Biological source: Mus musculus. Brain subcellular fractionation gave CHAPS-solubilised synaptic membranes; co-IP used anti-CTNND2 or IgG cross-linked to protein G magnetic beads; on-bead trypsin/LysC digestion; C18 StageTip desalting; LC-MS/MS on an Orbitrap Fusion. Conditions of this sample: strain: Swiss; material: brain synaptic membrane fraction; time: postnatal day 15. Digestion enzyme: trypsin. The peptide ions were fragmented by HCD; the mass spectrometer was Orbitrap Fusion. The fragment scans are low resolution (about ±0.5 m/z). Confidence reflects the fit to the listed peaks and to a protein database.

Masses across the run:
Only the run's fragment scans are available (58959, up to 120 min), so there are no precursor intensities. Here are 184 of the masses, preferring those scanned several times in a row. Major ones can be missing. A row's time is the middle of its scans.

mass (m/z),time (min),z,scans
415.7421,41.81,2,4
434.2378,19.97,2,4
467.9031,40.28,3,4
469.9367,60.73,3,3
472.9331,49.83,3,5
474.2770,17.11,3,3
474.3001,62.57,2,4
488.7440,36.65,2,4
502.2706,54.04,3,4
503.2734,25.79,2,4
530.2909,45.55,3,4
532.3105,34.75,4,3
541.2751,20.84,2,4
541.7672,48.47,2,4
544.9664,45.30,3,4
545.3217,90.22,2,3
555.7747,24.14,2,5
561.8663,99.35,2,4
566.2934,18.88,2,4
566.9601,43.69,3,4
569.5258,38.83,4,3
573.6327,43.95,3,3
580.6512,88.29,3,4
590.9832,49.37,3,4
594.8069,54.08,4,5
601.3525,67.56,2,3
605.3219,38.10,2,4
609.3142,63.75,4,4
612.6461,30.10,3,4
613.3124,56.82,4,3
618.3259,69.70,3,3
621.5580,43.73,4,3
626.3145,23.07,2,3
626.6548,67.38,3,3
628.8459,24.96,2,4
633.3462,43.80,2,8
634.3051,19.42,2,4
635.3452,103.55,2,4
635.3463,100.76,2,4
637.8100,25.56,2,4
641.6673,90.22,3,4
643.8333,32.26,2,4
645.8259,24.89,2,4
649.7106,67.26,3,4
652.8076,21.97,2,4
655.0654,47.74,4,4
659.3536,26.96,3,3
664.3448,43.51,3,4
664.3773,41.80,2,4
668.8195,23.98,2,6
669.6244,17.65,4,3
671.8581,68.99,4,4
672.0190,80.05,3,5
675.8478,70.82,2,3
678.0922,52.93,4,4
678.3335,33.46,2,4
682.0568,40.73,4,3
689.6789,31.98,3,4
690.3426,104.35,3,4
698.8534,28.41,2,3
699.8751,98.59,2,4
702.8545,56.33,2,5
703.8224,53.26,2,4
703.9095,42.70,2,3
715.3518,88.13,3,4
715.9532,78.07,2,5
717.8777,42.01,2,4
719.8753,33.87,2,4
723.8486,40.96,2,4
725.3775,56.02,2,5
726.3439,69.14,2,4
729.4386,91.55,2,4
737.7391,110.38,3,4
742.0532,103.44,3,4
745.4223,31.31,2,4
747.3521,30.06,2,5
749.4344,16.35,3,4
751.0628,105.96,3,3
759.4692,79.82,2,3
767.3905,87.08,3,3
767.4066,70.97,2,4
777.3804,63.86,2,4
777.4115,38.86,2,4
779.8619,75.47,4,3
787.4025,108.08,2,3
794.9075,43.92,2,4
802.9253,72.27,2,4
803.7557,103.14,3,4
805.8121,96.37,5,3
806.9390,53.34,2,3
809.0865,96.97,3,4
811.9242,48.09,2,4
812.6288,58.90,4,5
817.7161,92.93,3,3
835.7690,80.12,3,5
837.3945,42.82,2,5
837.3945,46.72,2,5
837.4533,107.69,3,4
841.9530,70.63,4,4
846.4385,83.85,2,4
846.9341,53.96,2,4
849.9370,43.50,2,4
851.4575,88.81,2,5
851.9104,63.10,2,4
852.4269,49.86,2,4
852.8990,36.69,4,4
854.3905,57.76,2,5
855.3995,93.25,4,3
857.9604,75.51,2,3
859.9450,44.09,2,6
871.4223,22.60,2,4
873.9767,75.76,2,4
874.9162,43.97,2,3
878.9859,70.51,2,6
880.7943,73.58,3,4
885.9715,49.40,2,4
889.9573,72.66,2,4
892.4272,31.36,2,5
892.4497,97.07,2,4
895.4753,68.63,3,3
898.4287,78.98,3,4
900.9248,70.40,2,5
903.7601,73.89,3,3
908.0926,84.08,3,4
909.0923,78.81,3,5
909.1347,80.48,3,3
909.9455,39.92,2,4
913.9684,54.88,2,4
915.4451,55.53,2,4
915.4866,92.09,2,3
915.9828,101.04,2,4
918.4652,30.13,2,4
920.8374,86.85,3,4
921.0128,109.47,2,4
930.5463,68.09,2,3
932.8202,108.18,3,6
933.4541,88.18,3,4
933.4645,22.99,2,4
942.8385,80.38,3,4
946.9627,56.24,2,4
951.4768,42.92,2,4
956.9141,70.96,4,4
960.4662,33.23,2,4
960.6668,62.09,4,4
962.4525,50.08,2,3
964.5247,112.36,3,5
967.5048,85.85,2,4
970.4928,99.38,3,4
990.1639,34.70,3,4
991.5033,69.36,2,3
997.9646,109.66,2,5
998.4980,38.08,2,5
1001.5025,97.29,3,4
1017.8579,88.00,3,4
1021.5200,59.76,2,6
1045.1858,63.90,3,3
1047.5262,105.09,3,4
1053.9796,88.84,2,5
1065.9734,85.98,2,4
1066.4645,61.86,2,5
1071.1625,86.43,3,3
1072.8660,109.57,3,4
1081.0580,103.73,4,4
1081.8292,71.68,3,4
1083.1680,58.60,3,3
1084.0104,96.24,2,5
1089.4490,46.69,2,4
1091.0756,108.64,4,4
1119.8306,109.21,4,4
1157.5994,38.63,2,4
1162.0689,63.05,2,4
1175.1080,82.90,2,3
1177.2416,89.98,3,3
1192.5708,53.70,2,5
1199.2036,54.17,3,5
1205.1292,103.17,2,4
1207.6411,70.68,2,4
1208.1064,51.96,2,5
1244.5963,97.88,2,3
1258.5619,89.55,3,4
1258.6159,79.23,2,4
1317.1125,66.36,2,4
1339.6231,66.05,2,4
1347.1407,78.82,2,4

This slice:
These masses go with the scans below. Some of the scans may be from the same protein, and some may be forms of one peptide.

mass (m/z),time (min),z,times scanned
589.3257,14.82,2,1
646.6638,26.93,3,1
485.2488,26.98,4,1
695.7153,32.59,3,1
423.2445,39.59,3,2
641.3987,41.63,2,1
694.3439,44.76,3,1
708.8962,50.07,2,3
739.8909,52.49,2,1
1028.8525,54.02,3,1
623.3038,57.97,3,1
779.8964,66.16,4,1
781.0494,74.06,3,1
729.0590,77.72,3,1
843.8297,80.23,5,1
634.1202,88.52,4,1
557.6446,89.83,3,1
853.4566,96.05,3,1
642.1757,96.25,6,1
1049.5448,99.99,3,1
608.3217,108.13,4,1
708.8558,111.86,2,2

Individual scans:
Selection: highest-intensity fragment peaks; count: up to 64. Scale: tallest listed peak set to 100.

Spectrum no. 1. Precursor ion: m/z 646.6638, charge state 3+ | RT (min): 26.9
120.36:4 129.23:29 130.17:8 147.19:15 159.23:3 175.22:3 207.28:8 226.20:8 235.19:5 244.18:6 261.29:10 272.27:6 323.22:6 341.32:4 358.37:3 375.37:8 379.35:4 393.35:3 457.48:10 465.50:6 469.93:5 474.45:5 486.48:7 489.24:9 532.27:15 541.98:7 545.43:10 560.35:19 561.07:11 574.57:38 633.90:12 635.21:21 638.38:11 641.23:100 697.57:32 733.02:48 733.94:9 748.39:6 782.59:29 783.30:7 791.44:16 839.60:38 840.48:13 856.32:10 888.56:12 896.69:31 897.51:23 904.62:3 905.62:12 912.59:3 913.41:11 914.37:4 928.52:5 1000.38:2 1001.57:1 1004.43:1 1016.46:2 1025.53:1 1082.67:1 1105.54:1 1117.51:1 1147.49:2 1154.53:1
Assigned peaks:
147.19 → y1
261.29 → y2
375.37 → y3
474.45 → y4
545.43 → y5
791.44 → y7
928.52 → y8
1025.53 → y9
1082.67 → y10
541.98 → y10++
532.27 → y14+++
905.62 → y16++
638.38 → b6
393.35 → b7++
856.32 → b8
913.41 → b9
457.48 → b9++
574.57 → b11++
697.57 → b13++
733.02 → b14++
489.24 → b14+++
782.59 → b15++
839.60 → b16++
560.35 → b16+++
896.69 → b17++
244.18 → y2-NH3
358.37 → y3-NH3
129.23 → b2 or y1-H2O
914.37 → b9 isotope
Matches: {"GATDRHFAGPHFVAVNNK": "confident"}
Protein: Tripartite motif-containing protein 3 (Trim3, Q9R1R2)

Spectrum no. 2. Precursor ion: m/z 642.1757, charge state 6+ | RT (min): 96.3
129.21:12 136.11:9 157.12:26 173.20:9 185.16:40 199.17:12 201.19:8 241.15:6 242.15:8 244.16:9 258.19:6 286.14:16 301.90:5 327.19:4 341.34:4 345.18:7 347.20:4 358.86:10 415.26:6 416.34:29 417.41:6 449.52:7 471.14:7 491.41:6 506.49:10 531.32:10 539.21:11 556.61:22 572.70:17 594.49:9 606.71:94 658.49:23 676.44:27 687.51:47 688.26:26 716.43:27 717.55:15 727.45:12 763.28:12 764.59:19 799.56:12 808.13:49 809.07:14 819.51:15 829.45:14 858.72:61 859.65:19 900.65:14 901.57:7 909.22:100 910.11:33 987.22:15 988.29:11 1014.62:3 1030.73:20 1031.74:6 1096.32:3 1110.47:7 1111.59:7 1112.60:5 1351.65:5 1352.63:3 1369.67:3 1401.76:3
Assigned peaks:
416.34 → y3
531.32 → y4
301.90 → y5++
716.43 → y6
358.86 → y6++
829.45 → y7
415.26 → y7++
1014.62 → y9
556.61 → y10++
764.59 → y13++
808.13 → y14++
858.72 → y15++
909.22 → y16++
987.22 → y18++
658.49 → y18+++
1030.73 → y19++
687.51 → y19+++
1096.32 → y20++
185.16 → b2
286.14 → b3
819.51 → b8
129.21 → y1-H2O
157.12 → a2
258.19 → a3
136.11 → imm Y
417.41 → y3 isotope
717.55 → y6 isotope
Matches: {"LATPTYGDLNHLVSATMSGVTTSLRFPGQLNADLRK via the M+3 peak": "fairly confident"}
Protein: Tubulin beta-3 chain (Tubb3, Q9ERD7)

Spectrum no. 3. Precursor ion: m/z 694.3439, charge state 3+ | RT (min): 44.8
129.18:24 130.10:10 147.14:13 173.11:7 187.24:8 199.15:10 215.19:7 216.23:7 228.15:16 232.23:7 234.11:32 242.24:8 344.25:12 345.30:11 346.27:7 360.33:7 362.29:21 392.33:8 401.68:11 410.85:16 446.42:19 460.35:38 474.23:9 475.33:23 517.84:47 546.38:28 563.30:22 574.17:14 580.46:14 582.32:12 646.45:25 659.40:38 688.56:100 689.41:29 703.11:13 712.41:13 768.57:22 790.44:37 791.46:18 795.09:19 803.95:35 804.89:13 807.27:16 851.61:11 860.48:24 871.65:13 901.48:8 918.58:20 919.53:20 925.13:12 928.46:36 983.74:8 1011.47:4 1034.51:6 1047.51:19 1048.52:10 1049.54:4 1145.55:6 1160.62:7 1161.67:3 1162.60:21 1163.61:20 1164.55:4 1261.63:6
Assigned peaks:
147.14 → y1
234.11 → y2
362.29 → y3
475.33 → y4
546.38 → y5
659.40 → y6
790.44 → y7
918.58 → y8
1047.51 → y9
1162.60 → y10
1261.63 → y11
173.11 → b3++
563.30 → b5
410.85 → b7++
919.53 → b8
460.35 → b8++
1034.51 → b9
517.84 → b9++
646.45 → b11++
768.57 → b13++
803.95 → b14++
129.18 → y1-H2O
216.23 → y2-H2O
344.25 → y3-H2O
795.09 → b14-H2O++
851.61 → b15-H2O++
688.56 → precursor-H2O+++
791.46 → y7 isotope
1048.52 → y9 isotope
Matches: {"GRMSMKEVDEQMLAIQSK": "confident"}
Protein: Tubulin beta-3 chain (Tubb3, Q9ERD7)

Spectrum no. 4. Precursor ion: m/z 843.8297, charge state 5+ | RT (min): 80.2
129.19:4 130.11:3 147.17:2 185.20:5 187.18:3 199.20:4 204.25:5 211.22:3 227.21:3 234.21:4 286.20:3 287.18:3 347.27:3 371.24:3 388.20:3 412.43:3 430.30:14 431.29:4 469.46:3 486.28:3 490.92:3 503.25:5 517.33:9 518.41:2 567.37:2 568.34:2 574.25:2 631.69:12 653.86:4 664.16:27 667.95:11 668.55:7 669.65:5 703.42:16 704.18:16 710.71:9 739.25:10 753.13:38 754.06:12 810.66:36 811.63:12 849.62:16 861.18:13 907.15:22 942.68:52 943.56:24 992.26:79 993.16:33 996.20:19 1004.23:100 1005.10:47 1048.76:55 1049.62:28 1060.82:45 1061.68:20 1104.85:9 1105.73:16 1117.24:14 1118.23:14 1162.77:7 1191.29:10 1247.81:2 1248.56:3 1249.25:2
Assigned peaks:
147.17 → y1
204.25 → y2
430.30 → y4
517.33 → y5
664.16 → y6
710.71 → y12++
849.62 → y14++
907.15 → y15++
942.68 → y16++
992.26 → y17++
1048.76 → y18++
1104.85 → y19++
1162.77 → y20++
1191.29 → y21++
490.92 → b9++
667.95 → b13++
703.42 → b14++
753.13 → b15++
810.66 → b16++
861.18 → b17++
631.69 → b19+++
1004.23 → b20++
1060.82 → b21++
1117.24 → b22++
129.19 → y1-H2O
187.18 → y2-NH3
431.29 → y4 isotope
518.41 → y5 isotope
Matches: {"GRSPGQLQRPTGVAVDTNGDIIVADYDNRWVSIFSPEGK": "confident"}
Protein: Tripartite motif-containing protein 3 (Trim3, Q9R1R2)

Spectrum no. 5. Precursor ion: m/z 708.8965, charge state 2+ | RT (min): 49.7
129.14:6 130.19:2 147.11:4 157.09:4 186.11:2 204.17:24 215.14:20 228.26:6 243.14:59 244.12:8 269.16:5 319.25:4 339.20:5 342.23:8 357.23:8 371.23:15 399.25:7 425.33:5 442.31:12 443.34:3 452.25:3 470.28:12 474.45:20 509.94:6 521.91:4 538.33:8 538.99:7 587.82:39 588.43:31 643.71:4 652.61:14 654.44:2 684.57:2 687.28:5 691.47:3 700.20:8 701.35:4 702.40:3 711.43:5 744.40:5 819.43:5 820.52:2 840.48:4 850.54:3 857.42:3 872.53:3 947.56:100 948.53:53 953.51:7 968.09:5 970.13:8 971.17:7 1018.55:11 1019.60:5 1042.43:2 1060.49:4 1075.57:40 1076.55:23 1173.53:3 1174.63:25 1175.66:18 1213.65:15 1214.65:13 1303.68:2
Assigned peaks:
147.11 → y1
204.17 → y2
319.25 → y3
850.54 → y7
947.56 → y8
474.45 → y8++
1018.55 → y9
509.94 → y9++
1075.57 → y10
538.33 → y10++
1174.63 → y11
587.82 → y11++
1303.68 → y12
652.61 → y12++
243.14 → b2
342.23 → b3
399.25 → b4
470.28 → b5
1213.65 → b11
129.14 → y1-H2O
186.11 → y2-H2O
452.25 → b5-H2O
215.14 → a2
371.23 → a4
442.31 → a5
948.53 → y8 isotope
1019.60 → y9 isotope
1076.55 → y10 isotope
1175.66 → y11 isotope
1214.65 → b11 isotope
Matches: {"LEVGAPYLRVDGK": "confident"}
Protein: Protocadherin 1 (Pcdh1, Q8CFX3)

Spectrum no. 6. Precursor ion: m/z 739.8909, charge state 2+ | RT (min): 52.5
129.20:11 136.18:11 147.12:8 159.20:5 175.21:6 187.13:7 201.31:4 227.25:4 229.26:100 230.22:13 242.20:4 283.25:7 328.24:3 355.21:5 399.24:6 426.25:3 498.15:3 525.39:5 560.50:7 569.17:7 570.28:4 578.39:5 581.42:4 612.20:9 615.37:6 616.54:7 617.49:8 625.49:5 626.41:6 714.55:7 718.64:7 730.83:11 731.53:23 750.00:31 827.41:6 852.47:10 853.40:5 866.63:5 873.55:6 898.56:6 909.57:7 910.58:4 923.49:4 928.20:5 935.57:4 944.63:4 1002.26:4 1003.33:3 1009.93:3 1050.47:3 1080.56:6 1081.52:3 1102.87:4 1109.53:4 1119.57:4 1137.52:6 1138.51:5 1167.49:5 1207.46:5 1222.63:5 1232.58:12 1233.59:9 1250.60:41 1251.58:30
Assigned peaks:
175.21 → y1
1080.56 → y10
1137.52 → y11
129.20 → b2
399.24 → b5
1119.57 → y11-H2O
730.83 → precursor-H2O++
1081.52 → y10 isotope
1138.51 → y11 isotope
Matches: {"AGGRGVAPEDPPSIR": "leaning"}
Protein: Homeobox protein Nkx-3.1 (Nkx3-1, P97436), if the peptide is right

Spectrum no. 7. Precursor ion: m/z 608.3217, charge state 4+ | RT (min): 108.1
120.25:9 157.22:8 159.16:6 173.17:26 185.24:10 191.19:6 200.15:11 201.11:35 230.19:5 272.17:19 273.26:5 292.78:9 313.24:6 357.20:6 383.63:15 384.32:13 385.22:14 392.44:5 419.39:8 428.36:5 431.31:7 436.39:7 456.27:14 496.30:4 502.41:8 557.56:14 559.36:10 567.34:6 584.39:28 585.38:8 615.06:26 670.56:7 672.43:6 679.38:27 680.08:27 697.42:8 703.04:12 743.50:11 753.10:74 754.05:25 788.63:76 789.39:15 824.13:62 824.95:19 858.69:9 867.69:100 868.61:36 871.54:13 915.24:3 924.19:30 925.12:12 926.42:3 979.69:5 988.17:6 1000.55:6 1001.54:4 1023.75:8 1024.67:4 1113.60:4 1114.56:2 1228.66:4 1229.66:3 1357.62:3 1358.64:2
Assigned peaks:
431.31 → y3
559.36 → y4
672.43 → y5
743.50 → y6
871.54 → y7
436.39 → y7++
1113.60 → y9
557.56 → y9++
1228.66 → y10
615.06 → y10++
1357.62 → y11
753.10 → y12++
502.41 → y12+++
788.63 → y13++
824.13 → y14++
867.69 → y15++
924.19 → y16++
988.17 → y17++
1023.75 → y18++
201.11 → b2
272.17 → b3
385.22 → b4
456.27 → b5
584.39 → b6
292.78 → b6++
697.42 → b7
926.42 → b10
670.56 → y11-H2O++
858.69 → y15-H2O++
567.34 → b6-NH3
173.17 → a2
357.20 → a4
679.38 → y11++ or b7-H2O
120.25 → imm F
585.38 → b6 isotope
1114.56 → y9 isotope
1229.66 → y10 isotope
1358.64 → y11 isotope
Matches: {"AEALAQISAAFEDLEQALQQRK": "confident"}
Protein: Tripartite motif-containing protein 3 (Trim3, Q9R1R2)

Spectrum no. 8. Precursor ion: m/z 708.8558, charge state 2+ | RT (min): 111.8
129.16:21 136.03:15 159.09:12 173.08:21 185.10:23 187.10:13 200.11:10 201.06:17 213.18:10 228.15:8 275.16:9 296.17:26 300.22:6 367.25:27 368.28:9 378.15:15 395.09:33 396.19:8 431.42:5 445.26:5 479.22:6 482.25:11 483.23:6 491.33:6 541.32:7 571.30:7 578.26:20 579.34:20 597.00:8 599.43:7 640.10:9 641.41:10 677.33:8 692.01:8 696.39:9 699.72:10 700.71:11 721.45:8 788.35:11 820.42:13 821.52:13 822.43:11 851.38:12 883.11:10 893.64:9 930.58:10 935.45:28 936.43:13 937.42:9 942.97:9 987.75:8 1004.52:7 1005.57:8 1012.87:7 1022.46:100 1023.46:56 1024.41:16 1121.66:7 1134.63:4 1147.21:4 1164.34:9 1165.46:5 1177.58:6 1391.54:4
Assigned peaks:
275.16 → y3
491.33 → y5
578.26 → y6
820.42 → y8
935.45 → y9
1022.46 → y10
1121.66 → y11
296.17 → b3
395.09 → b4
482.25 → b5
129.16 → y1-H2O
200.11 → y2-H2O
201.06 → y2-NH3
1004.52 → y10-H2O
579.34 → b6-H2O
367.25 → a4
378.15 → y4 or b4-NH3
699.72 → precursor-H2O++
396.19 → b4 isotope
936.43 → y9 isotope
1023.46 → y10 isotope
Matches: {"(pyro)-QALVSDLESICGAK": "confident"}
Protein: Tripartite motif-containing protein 3 (Trim3, Q9R1R2)

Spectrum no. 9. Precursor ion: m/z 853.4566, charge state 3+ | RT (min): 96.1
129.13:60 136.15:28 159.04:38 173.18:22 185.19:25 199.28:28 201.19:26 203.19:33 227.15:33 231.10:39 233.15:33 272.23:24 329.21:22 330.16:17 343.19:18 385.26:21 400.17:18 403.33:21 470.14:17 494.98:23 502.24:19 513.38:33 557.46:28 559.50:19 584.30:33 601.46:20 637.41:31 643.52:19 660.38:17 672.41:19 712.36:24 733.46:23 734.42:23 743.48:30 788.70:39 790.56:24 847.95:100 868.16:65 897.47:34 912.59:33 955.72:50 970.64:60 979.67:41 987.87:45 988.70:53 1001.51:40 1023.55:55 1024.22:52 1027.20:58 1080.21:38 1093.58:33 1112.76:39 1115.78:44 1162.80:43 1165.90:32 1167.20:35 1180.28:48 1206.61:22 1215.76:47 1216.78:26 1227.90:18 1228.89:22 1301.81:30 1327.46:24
Compared with scan 7, this peptide measures about 128.09 Da heavier. Shared peaks include that scan's y4, y5, y6, y9++, y10, y13++, y17++ and y18++. Moved by the same mass: scan 7's b2 to 329.21 (b3 here), b3 to 400.17 (b4 here), b4 to 513.38 (b5 here), b5 to 584.30 (b6 here), b6 to 712.36 (b7 here).
Assigned peaks:
559.50 → y4
672.41 → y5
743.48 → y6
557.46 → y9++
1228.89 → y10
788.70 → y13++
987.87 → y17++
1023.55 → y18++
1080.21 → y19++
1115.78 → y20++
1180.28 → y21++
1215.76 → y22++
329.21 → b3
400.17 → b4
513.38 → b5
584.30 → b6
712.36 → b7
912.59 → b9
601.46 → b12++
129.13 → y1-H2O
1206.61 → b22++ or y22-H2O++
Matches: {"KAEALAQISAAFEDLEQALQQRK": "confident"}
Protein: Tripartite motif-containing protein 3 (Trim3, Q9R1R2)

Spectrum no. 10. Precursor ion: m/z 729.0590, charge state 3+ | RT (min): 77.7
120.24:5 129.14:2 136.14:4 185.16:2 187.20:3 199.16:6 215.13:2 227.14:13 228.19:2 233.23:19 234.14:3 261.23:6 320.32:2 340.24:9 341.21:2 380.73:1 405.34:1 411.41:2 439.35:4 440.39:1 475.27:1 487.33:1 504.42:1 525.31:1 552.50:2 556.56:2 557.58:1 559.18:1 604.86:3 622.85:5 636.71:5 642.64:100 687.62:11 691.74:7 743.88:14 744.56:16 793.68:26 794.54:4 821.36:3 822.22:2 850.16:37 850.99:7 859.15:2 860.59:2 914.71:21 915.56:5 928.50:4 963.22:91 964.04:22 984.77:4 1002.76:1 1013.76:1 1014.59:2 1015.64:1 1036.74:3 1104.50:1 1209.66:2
Assigned peaks:
622.85 → y10++
687.62 → y11++
743.88 → y12++
793.68 → y13++
850.16 → y14++
914.71 → y15++
963.22 → y16++
642.64 → y16+++
1036.74 → y17++
261.23 → b2
340.24 → b3-H2O
233.23 → a2
120.24 → imm F
Matches: {"LFPELVLEQQLDRETQAR": "confident"}
Protein: Protocadherin gamma-C5 (Pcdhgc5, Q91XW9)

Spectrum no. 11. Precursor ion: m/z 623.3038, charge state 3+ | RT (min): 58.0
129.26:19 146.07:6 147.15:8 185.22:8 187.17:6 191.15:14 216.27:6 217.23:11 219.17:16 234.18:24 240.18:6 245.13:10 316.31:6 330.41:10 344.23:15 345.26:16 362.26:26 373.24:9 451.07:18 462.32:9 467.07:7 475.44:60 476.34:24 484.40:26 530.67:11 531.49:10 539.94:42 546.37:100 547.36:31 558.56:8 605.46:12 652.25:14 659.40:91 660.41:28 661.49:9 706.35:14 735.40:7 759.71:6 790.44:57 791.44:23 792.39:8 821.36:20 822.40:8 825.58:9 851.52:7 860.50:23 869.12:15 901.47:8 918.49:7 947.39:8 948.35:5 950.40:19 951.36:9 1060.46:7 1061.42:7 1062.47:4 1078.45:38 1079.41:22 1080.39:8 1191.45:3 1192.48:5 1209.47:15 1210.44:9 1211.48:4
Compared with scan 3, the neutral mass is about 213.12 Da lighter. Recurring here: scan 3's y1, y2, y3, y4, y5, y6, y7 and y8. Moved by the same mass, divided by the ion's charge: that scan's b8 to 706.35 (b6 here), b9 to 821.36 (b7 here), b11++ to 539.94 (b9++ here).
Assigned peaks:
147.15 → y1
234.18 → y2
362.26 → y3
475.44 → y4
546.37 → y5
659.40 → y6
330.41 → y6++
790.44 → y7
918.49 → y8
825.58 → y14++
869.12 → y15++
219.17 → b2
706.35 → b6
821.36 → b7
950.40 → b8
1078.45 → b9
539.94 → b9++
1209.47 → b10
605.46 → b10++
216.27 → y2-H2O
344.23 → y3-H2O
901.47 → y8-NH3
1060.46 → b9-H2O
1061.42 → b9-NH3
1191.45 → b10-H2O
1192.48 → b10-NH3
191.15 → a2
476.34 → y4 isotope
547.36 → y5 isotope
660.41 → y6 isotope
791.44 → y7 isotope
822.40 → b7 isotope
951.36 → b8 isotope
1062.47 → b9-NH3 isotope
1079.41 → b9 isotope
1210.44 → b10 isotope
Matches: {"MSMKEVDEQMLAIQSK": "confident"}
Protein: Tubulin beta-3 chain (Tubb3, Q9ERD7)

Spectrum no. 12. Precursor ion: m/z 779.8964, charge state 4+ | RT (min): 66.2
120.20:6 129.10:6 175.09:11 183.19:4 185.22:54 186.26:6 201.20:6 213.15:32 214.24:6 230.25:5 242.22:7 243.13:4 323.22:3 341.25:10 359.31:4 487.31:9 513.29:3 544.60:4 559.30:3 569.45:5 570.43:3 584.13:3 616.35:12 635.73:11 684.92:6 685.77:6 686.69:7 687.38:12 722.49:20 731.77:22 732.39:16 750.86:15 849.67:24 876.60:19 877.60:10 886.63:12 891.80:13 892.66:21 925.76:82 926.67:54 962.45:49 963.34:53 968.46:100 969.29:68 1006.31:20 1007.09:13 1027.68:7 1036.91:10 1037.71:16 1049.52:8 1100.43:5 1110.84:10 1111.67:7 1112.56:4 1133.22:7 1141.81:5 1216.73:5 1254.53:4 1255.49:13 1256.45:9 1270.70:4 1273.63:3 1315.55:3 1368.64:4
Assigned peaks:
175.09 → y1
359.31 → y3
487.31 → y4
616.35 → y5
687.38 → y6
1255.49 → y12
1368.64 → y13
684.92 → y13++
1273.63 → y23++
849.67 → y23+++
925.76 → y25+++
968.46 → y26+++
1006.31 → y27+++
213.15 → b2
341.25 → b3
1141.81 → b21++
323.22 → b3-H2O
1037.71 → b19-H2O++
185.22 → a2
732.39 → b20+++ or b13-H2O++
120.20 → imm F
1256.45 → y12 isotope
Matches: {"VLQTQLDTLRQGQEHIGSSCSFAEQALR via the M+1 peak": "confident"}
Protein: Tripartite motif-containing protein 3 (Trim3, Q9R1R2)

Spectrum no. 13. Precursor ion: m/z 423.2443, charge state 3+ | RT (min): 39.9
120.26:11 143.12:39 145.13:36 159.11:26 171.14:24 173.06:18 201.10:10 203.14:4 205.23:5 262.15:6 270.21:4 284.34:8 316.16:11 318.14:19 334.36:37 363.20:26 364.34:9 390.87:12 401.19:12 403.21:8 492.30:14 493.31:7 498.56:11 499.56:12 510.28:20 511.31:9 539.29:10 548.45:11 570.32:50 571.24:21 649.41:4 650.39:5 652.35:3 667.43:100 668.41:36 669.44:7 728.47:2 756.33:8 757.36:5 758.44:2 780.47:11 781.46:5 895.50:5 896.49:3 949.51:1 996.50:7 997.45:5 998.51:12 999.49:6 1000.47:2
Assigned peaks:
159.11 → y3++
570.32 → y5
667.43 → y6
334.36 → y6++
780.47 → y7
390.87 → y7++
895.50 → y8
998.51 → y9
499.56 → y9++
171.14 → b2
270.21 → b3
650.39 → y6-NH3
143.12 → a2
571.24 → y5 isotope
668.41 → y6 isotope
781.46 → y7 isotope
896.49 → y8 isotope
999.49 → y9 isotope
Matches: {"VAVCDIPPRGLK": "confident"}
Protein: Tubulin beta-3 chain (Tubb3, Q9ERD7) (or a close relative)

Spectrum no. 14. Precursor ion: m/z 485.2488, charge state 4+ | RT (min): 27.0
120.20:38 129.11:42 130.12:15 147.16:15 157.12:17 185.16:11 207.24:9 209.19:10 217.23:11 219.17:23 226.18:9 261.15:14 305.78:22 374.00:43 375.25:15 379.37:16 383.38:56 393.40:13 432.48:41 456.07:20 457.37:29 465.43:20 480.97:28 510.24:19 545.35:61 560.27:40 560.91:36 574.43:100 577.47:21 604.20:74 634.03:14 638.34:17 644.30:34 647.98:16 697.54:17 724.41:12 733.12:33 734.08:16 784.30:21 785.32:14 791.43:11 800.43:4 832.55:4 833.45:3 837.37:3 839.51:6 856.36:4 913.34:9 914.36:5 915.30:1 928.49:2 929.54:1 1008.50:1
Same neutral mass as scan 1, in a different charge state and at about the same time. The peaks in common include that scan's b13++, b14++, b16+++, y1, y2, y5, y7 and y8.
Assigned peaks:
147.16 → y1
261.15 → y2
545.35 → y5
644.30 → y6
791.43 → y7
928.49 → y8
577.47 → y11++
604.20 → y16+++
129.11 → b2
638.34 → b6
393.40 → b7++
856.36 → b8
913.34 → b9
574.43 → b11++
383.38 → b11+++
647.98 → b12++
432.48 → b12+++
697.54 → b13++
733.12 → b14++
560.27 → b16+++
457.37 → b9++ or y4-NH3
480.97 → precursor-H2O++++
120.20 → imm F
914.36 → b9 isotope
929.54 → y8 isotope
Matches: {"GATDRHFAGPHFVAVNNK": "confident"}
Protein: Tripartite motif-containing protein 3 (Trim3, Q9R1R2)

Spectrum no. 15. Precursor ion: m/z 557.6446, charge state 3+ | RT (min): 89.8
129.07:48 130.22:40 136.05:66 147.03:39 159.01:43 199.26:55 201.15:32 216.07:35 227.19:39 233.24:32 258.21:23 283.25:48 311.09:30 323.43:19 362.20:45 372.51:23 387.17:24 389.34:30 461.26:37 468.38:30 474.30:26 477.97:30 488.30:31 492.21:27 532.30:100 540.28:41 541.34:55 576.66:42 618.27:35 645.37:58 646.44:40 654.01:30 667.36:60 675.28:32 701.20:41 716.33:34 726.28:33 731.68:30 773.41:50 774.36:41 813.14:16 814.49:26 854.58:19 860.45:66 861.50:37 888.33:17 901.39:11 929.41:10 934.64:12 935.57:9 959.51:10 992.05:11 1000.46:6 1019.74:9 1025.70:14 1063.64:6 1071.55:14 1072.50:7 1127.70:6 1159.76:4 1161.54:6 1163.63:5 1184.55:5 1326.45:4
Assigned peaks:
147.03 → y1
362.20 → y3
461.26 → y4
532.30 → y5
645.37 → y6
323.43 → y6++
716.33 → y7
773.41 → y8
387.17 → y8++
860.45 → y9
959.51 → y10
1159.76 → y12
311.09 → b2
477.97 → b9++
129.07 → y1-H2O
258.21 → y2-NH3
283.25 → a2
136.05 → imm Y
861.50 → y9 isotope
Matches: {"YFSLSLVSGALAVSQK via the M+1 peak": "confident"}
Protein: Protocadherin gamma-C5 (Pcdhgc5, Q91XW9)

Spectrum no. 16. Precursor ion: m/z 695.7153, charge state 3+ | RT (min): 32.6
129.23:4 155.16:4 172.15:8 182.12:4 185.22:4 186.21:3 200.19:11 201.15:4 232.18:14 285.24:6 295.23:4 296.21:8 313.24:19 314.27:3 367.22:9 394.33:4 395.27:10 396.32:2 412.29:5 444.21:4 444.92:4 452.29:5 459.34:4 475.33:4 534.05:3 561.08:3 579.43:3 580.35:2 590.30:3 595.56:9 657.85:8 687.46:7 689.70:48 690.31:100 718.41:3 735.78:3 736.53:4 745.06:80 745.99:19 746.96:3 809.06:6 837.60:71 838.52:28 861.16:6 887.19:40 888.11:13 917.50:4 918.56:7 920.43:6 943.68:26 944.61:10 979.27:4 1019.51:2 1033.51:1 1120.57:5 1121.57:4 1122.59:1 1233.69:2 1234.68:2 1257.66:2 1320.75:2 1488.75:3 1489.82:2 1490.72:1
Assigned peaks:
232.18 → y2
475.33 → y4
590.30 → y5
718.41 → y6
920.43 → y8
1019.51 → y9
1120.57 → y10
561.08 → y10++
1233.69 → y11
1320.75 → y12
1488.75 → y14
745.06 → y14++
809.06 → y15++
837.60 → y16++
887.19 → y17++
943.68 → y18++
979.27 → y19++
200.19 → b2
313.24 → b3
412.29 → b4
687.46 → y13-H2O++
182.12 → b2-H2O
295.23 → b3-H2O
394.33 → b4-H2O
395.27 → b4-NH3
452.29 → b5-NH3
579.43 → b6-H2O
861.16 → b17-H2O++
918.56 → b18-H2O++
172.15 → a2
285.24 → a3
689.70 → precursor-H2O+++
396.32 → b4-NH3 isotope
1121.57 → y10 isotope
1234.68 → y11 isotope
1489.82 → y14 isotope
Matches: {"QALVGQPASLTVTTKDKDGR": "confident"}
Protein: Tripartite motif-containing protein 3 (Trim3, Q9R1R2)

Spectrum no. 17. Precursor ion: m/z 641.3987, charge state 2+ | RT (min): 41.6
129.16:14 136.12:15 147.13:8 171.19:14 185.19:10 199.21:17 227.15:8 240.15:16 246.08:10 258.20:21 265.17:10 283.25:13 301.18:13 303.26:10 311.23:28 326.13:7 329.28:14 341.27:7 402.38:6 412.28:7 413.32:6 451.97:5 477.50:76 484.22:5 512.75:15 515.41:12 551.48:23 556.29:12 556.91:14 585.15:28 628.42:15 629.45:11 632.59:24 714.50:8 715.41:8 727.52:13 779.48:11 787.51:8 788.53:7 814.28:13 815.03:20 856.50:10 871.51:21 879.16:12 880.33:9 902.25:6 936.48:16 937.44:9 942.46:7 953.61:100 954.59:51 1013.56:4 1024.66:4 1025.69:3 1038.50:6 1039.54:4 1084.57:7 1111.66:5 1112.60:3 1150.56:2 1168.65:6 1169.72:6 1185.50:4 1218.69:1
Assigned peaks:
147.13 → y1
303.26 → y2
402.38 → y3
515.41 → y4
628.42 → y5
727.52 → y6
856.50 → y7
953.61 → y8
477.50 → y8++
1024.66 → y9
1111.66 → y10
556.29 → y10++
1168.65 → y11
585.15 → y11++
171.19 → b2
258.20 → b3
329.28 → b4
129.16 → y1-H2O
240.15 → b3-H2O
311.23 → b4-H2O
301.18 → a4
632.59 → precursor-H2O++
954.59 → y8 isotope
1025.69 → y9 isotope
1112.60 → y10 isotope
Matches: {"LGSAPEVLLVRK": "confident"}
Protein: Tripartite motif-containing protein 3 (Trim3, Q9R1R2)

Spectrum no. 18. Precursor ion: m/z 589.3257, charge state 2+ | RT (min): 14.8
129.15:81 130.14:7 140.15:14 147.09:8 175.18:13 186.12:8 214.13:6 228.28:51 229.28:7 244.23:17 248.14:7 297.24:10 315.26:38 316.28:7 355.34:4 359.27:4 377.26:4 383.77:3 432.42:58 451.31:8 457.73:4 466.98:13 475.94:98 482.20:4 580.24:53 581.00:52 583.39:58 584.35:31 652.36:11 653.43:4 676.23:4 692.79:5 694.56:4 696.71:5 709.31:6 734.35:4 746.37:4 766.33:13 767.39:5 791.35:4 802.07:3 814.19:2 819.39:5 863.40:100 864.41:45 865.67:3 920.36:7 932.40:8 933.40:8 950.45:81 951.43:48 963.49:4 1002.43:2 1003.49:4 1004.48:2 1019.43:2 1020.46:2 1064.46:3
Assigned peaks:
175.18 → y1
652.36 → y6
709.31 → y7
355.34 → y7++
766.33 → y8
383.77 → y8++
863.40 → y9
432.42 → y9++
950.45 → y10
475.94 → y10++
228.28 → b2
315.26 → b3
1003.49 → b11
932.40 → y10-H2O
466.98 → y10-H2O++
297.24 → b3-H2O
451.31 → b5-H2O
580.24 → precursor-H2O++
653.43 → y6 isotope
864.41 → y9 isotope
951.43 → y10 isotope
1004.48 → b11 isotope
Matches: {"VKSPGGPGSHVR": "confident"}
Protein: Tripartite motif-containing protein 3 (Trim3, Q9R1R2)

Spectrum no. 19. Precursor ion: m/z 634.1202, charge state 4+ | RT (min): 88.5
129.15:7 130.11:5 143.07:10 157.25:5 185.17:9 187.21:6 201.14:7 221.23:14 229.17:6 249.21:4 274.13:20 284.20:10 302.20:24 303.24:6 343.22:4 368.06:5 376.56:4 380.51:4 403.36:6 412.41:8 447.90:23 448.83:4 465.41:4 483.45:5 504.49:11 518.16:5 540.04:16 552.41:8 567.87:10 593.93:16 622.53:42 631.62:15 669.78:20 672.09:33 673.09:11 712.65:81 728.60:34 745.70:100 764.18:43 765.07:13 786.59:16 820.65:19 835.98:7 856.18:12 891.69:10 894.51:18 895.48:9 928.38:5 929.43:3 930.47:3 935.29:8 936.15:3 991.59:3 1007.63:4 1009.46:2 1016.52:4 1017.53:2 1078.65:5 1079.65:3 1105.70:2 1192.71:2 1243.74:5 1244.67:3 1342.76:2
Assigned peaks:
465.41 → y7++
1016.52 → y8
593.93 → y10++
1243.74 → y11
622.53 → y11++
1342.76 → y12
672.09 → y12++
728.60 → y13++
764.18 → y14++
820.65 → y15++
856.18 → y16++
891.69 → y17++
935.29 → y18++
991.59 → y19++
552.41 → b5
412.41 → b8++
894.51 → b9
447.90 → b9++
1007.63 → b10
504.49 → b10++
1078.65 → b11
540.04 → b11++
129.15 → y1-H2O
895.48 → b9 isotope
1017.53 → y8 isotope
1079.65 → b11 isotope
1244.67 → y11 isotope
Matches: {"GRLPQLSAAIALVGGISQQLQERK": "confident"}
Protein: Tripartite motif-containing protein 3 (Trim3, Q9R1R2)

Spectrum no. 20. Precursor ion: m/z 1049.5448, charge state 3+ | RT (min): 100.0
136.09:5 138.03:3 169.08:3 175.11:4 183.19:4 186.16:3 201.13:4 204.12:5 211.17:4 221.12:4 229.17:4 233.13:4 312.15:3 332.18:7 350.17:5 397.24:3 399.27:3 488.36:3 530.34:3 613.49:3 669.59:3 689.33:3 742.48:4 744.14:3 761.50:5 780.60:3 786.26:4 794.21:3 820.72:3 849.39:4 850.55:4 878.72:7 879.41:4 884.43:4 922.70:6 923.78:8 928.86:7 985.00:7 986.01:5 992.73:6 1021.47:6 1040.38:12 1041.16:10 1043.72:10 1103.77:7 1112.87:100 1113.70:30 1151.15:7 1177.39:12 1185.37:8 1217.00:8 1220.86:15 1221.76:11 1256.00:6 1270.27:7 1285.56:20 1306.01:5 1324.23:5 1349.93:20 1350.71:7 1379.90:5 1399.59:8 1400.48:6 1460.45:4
Assigned peaks:
175.11 → y1
488.36 → y4
761.50 → y7
985.00 → y19++
1112.87 → y22++
1177.39 → y23++
1220.86 → y24++
1285.56 → y25++
1349.93 → y26++
1399.59 → y27++
350.17 → b3
794.21 → b7
233.13 → b2-H2O
332.18 → b3-H2O
689.33 → b6-H2O
1043.72 → precursor-H2O+++
Matches: {"YSVVEESEPGTLVGNVAQDLGLKGTDLLSR": "confident"}
Protein: Protocadherin gamma-C5 (Pcdhgc5, Q91XW9)

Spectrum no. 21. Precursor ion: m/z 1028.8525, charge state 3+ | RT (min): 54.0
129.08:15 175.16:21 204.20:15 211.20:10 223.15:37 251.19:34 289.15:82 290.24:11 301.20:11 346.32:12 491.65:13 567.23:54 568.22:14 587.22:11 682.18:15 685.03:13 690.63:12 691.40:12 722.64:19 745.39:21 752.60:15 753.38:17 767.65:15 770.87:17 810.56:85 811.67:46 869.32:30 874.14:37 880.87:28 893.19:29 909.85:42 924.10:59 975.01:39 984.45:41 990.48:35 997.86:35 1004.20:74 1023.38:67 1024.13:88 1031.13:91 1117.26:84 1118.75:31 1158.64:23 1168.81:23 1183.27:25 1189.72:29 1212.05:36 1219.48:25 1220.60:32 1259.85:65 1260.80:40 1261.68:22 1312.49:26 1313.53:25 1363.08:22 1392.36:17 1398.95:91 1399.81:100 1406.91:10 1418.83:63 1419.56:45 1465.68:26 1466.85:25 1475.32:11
Against scan 4, this peptide measures about 1130.58 Da lighter. Recurring here: scan 4's b16++, b20++ and b22++.
Assigned peaks:
175.16 → y1
289.15 → y2
567.23 → y4
682.18 → y5
753.38 → y6
1465.68 → y13
301.20 → b3
810.56 → b16++
1004.20 → b20++
1117.26 → b22++
745.39 → b22+++
1259.85 → b25++
1398.95 → b27++
568.22 → y4 isotope
1466.85 → y13 isotope
Matches: {"GRSPGQLQRPTGVAVDTNGDIIVADYDNR": "fairly confident"}
Protein: Tripartite motif-containing protein 3 (Trim3, Q9R1R2)

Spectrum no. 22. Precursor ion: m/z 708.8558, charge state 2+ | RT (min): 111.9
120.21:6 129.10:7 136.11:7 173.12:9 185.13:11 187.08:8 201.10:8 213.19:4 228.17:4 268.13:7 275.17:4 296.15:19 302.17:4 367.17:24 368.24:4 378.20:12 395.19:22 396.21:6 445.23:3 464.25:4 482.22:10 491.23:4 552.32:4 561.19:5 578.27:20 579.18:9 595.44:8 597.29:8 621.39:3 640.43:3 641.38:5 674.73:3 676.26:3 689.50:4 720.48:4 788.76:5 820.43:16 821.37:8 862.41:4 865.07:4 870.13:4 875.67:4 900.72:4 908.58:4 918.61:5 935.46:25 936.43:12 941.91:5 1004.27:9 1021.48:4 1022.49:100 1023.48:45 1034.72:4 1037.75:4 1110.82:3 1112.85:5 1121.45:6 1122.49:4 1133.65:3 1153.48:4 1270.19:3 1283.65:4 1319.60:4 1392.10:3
The same precursor as scan 8 and at about the same time. Shared peaks include that scan's b5, y3, y5, y6, y8, y9, y10 and y11.
Assigned peaks:
275.17 → y3
491.23 → y5
578.27 → y6
820.43 → y8
935.46 → y9
1022.49 → y10
1121.45 → y11
296.15 → b3
395.19 → b4
482.22 → b5
597.29 → b6
129.10 → y1-H2O
201.10 → y2-NH3
464.25 → b5-H2O
908.58 → b9-H2O
1021.48 → b10-H2O
268.13 → a3
367.17 → a4
378.20 → y4 or b4-NH3
396.21 → b4 isotope
936.43 → y9 isotope
1023.48 → y10 isotope
1122.49 → y11 isotope
Matches: {"(pyro)-QALVSDLESICGAK": "confident"}
Protein: Tripartite motif-containing protein 3 (Trim3, Q9R1R2)

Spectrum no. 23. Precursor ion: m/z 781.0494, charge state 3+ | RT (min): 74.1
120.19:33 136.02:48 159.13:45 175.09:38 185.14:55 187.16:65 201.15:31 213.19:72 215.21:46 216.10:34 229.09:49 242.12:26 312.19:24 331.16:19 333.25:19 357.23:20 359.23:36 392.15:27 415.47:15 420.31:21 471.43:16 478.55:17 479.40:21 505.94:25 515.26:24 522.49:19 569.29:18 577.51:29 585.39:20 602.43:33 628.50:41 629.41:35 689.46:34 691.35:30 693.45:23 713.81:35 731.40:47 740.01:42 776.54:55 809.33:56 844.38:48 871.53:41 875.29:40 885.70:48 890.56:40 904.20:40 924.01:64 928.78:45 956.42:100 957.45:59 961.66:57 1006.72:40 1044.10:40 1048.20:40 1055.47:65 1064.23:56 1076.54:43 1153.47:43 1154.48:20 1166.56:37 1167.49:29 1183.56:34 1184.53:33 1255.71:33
Assigned peaks:
479.40 → y4
809.33 → y7
956.42 → y8
1055.47 → y9
1183.56 → y10
213.19 → b2
312.19 → b3
585.39 → b6
471.43 → b9++
522.49 → b10++
691.35 → y12-H2O++
185.14 → a2
120.19 → imm F
957.45 → y8 isotope
Matches: {"IVVADSNNQCIQVFSNEGQFK via the M+1 peak": "fairly confident"}
Protein: Tripartite motif-containing protein 3 (Trim3, Q9R1R2)

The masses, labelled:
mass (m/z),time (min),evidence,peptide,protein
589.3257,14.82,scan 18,VKSPGGPGSHVR,Trim3
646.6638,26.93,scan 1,GATDRHFAGPHFVAVNNK,Trim3
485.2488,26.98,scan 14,GATDRHFAGPHFVAVNNK,Trim3
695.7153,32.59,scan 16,QALVGQPASLTVTTKDKDGR,Trim3
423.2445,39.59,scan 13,VAVCDIPPRGLK,Tubb3 (or a close relative)
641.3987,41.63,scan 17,LGSAPEVLLVRK,Trim3
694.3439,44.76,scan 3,GRMSMKEVDEQMLAIQSK,Tubb3
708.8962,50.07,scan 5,LEVGAPYLRVDGK,Pcdh1
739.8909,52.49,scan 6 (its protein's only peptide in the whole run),AGGRGVAPEDPPSIR (uncertain),"Nkx3-1, if the peptide is right (rests on one peptide)"
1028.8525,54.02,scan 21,GRSPGQLQRPTGVAVDTNGDIIVADYDNR,Trim3
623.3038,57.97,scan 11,MSMKEVDEQMLAIQSK,Tubb3
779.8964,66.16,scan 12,VLQTQLDTLRQGQEHIGSSCSFAEQALR via the M+1 peak,Trim3
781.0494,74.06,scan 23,IVVADSNNQCIQVFSNEGQFK via the M+1 peak,Trim3
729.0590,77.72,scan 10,LFPELVLEQQLDRETQAR,Pcdhgc5
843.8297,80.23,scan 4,GRSPGQLQRPTGVAVDTNGDIIVADYDNRWVSIFSPEGK,Trim3
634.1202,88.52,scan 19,GRLPQLSAAIALVGGISQQLQERK,Trim3
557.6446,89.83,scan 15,YFSLSLVSGALAVSQK via the M+1 peak,Pcdhgc5
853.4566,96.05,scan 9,KAEALAQISAAFEDLEQALQQRK,Trim3
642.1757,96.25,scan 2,LATPTYGDLNHLVSATMSGVTTSLRFPGQLNADLRK via the M+3 peak,Tubb3
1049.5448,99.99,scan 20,YSVVEESEPGTLVGNVAQDLGLKGTDLLSR,Pcdhgc5
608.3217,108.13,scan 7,AEALAQISAAFEDLEQALQQRK,Trim3
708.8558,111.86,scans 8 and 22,(pyro)-QALVSDLESICGAK,Trim3

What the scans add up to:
- Scans 1, 4, 7, 8, 9, 12, 14, 16, 17, 18, 19, 21, 22 and 23: 12 peptides of Tripartite motif-containing protein 3 (Trim3, Q9R1R2). These scans cover residues 171-230, 233-272, 334-353, 435-446, 500-520, 527-565 and 616-633 of its 744 residues.
- Scans 2, 3, 11 and 13: 4 peptides of Tubulin beta-3 chain (Tubb3, Q9ERD7). These scans cover residues 217-252, 319-336 and 351-362 of its 450 residues. 1 of the peptides could also come from a close relative.
- Scans 10, 15 and 20: 3 peptides of Protocadherin gamma-C5 (Pcdhgc5, Q91XW9). These scans cover residues 33-62, 74-89 and 190-207 of its 944 residues.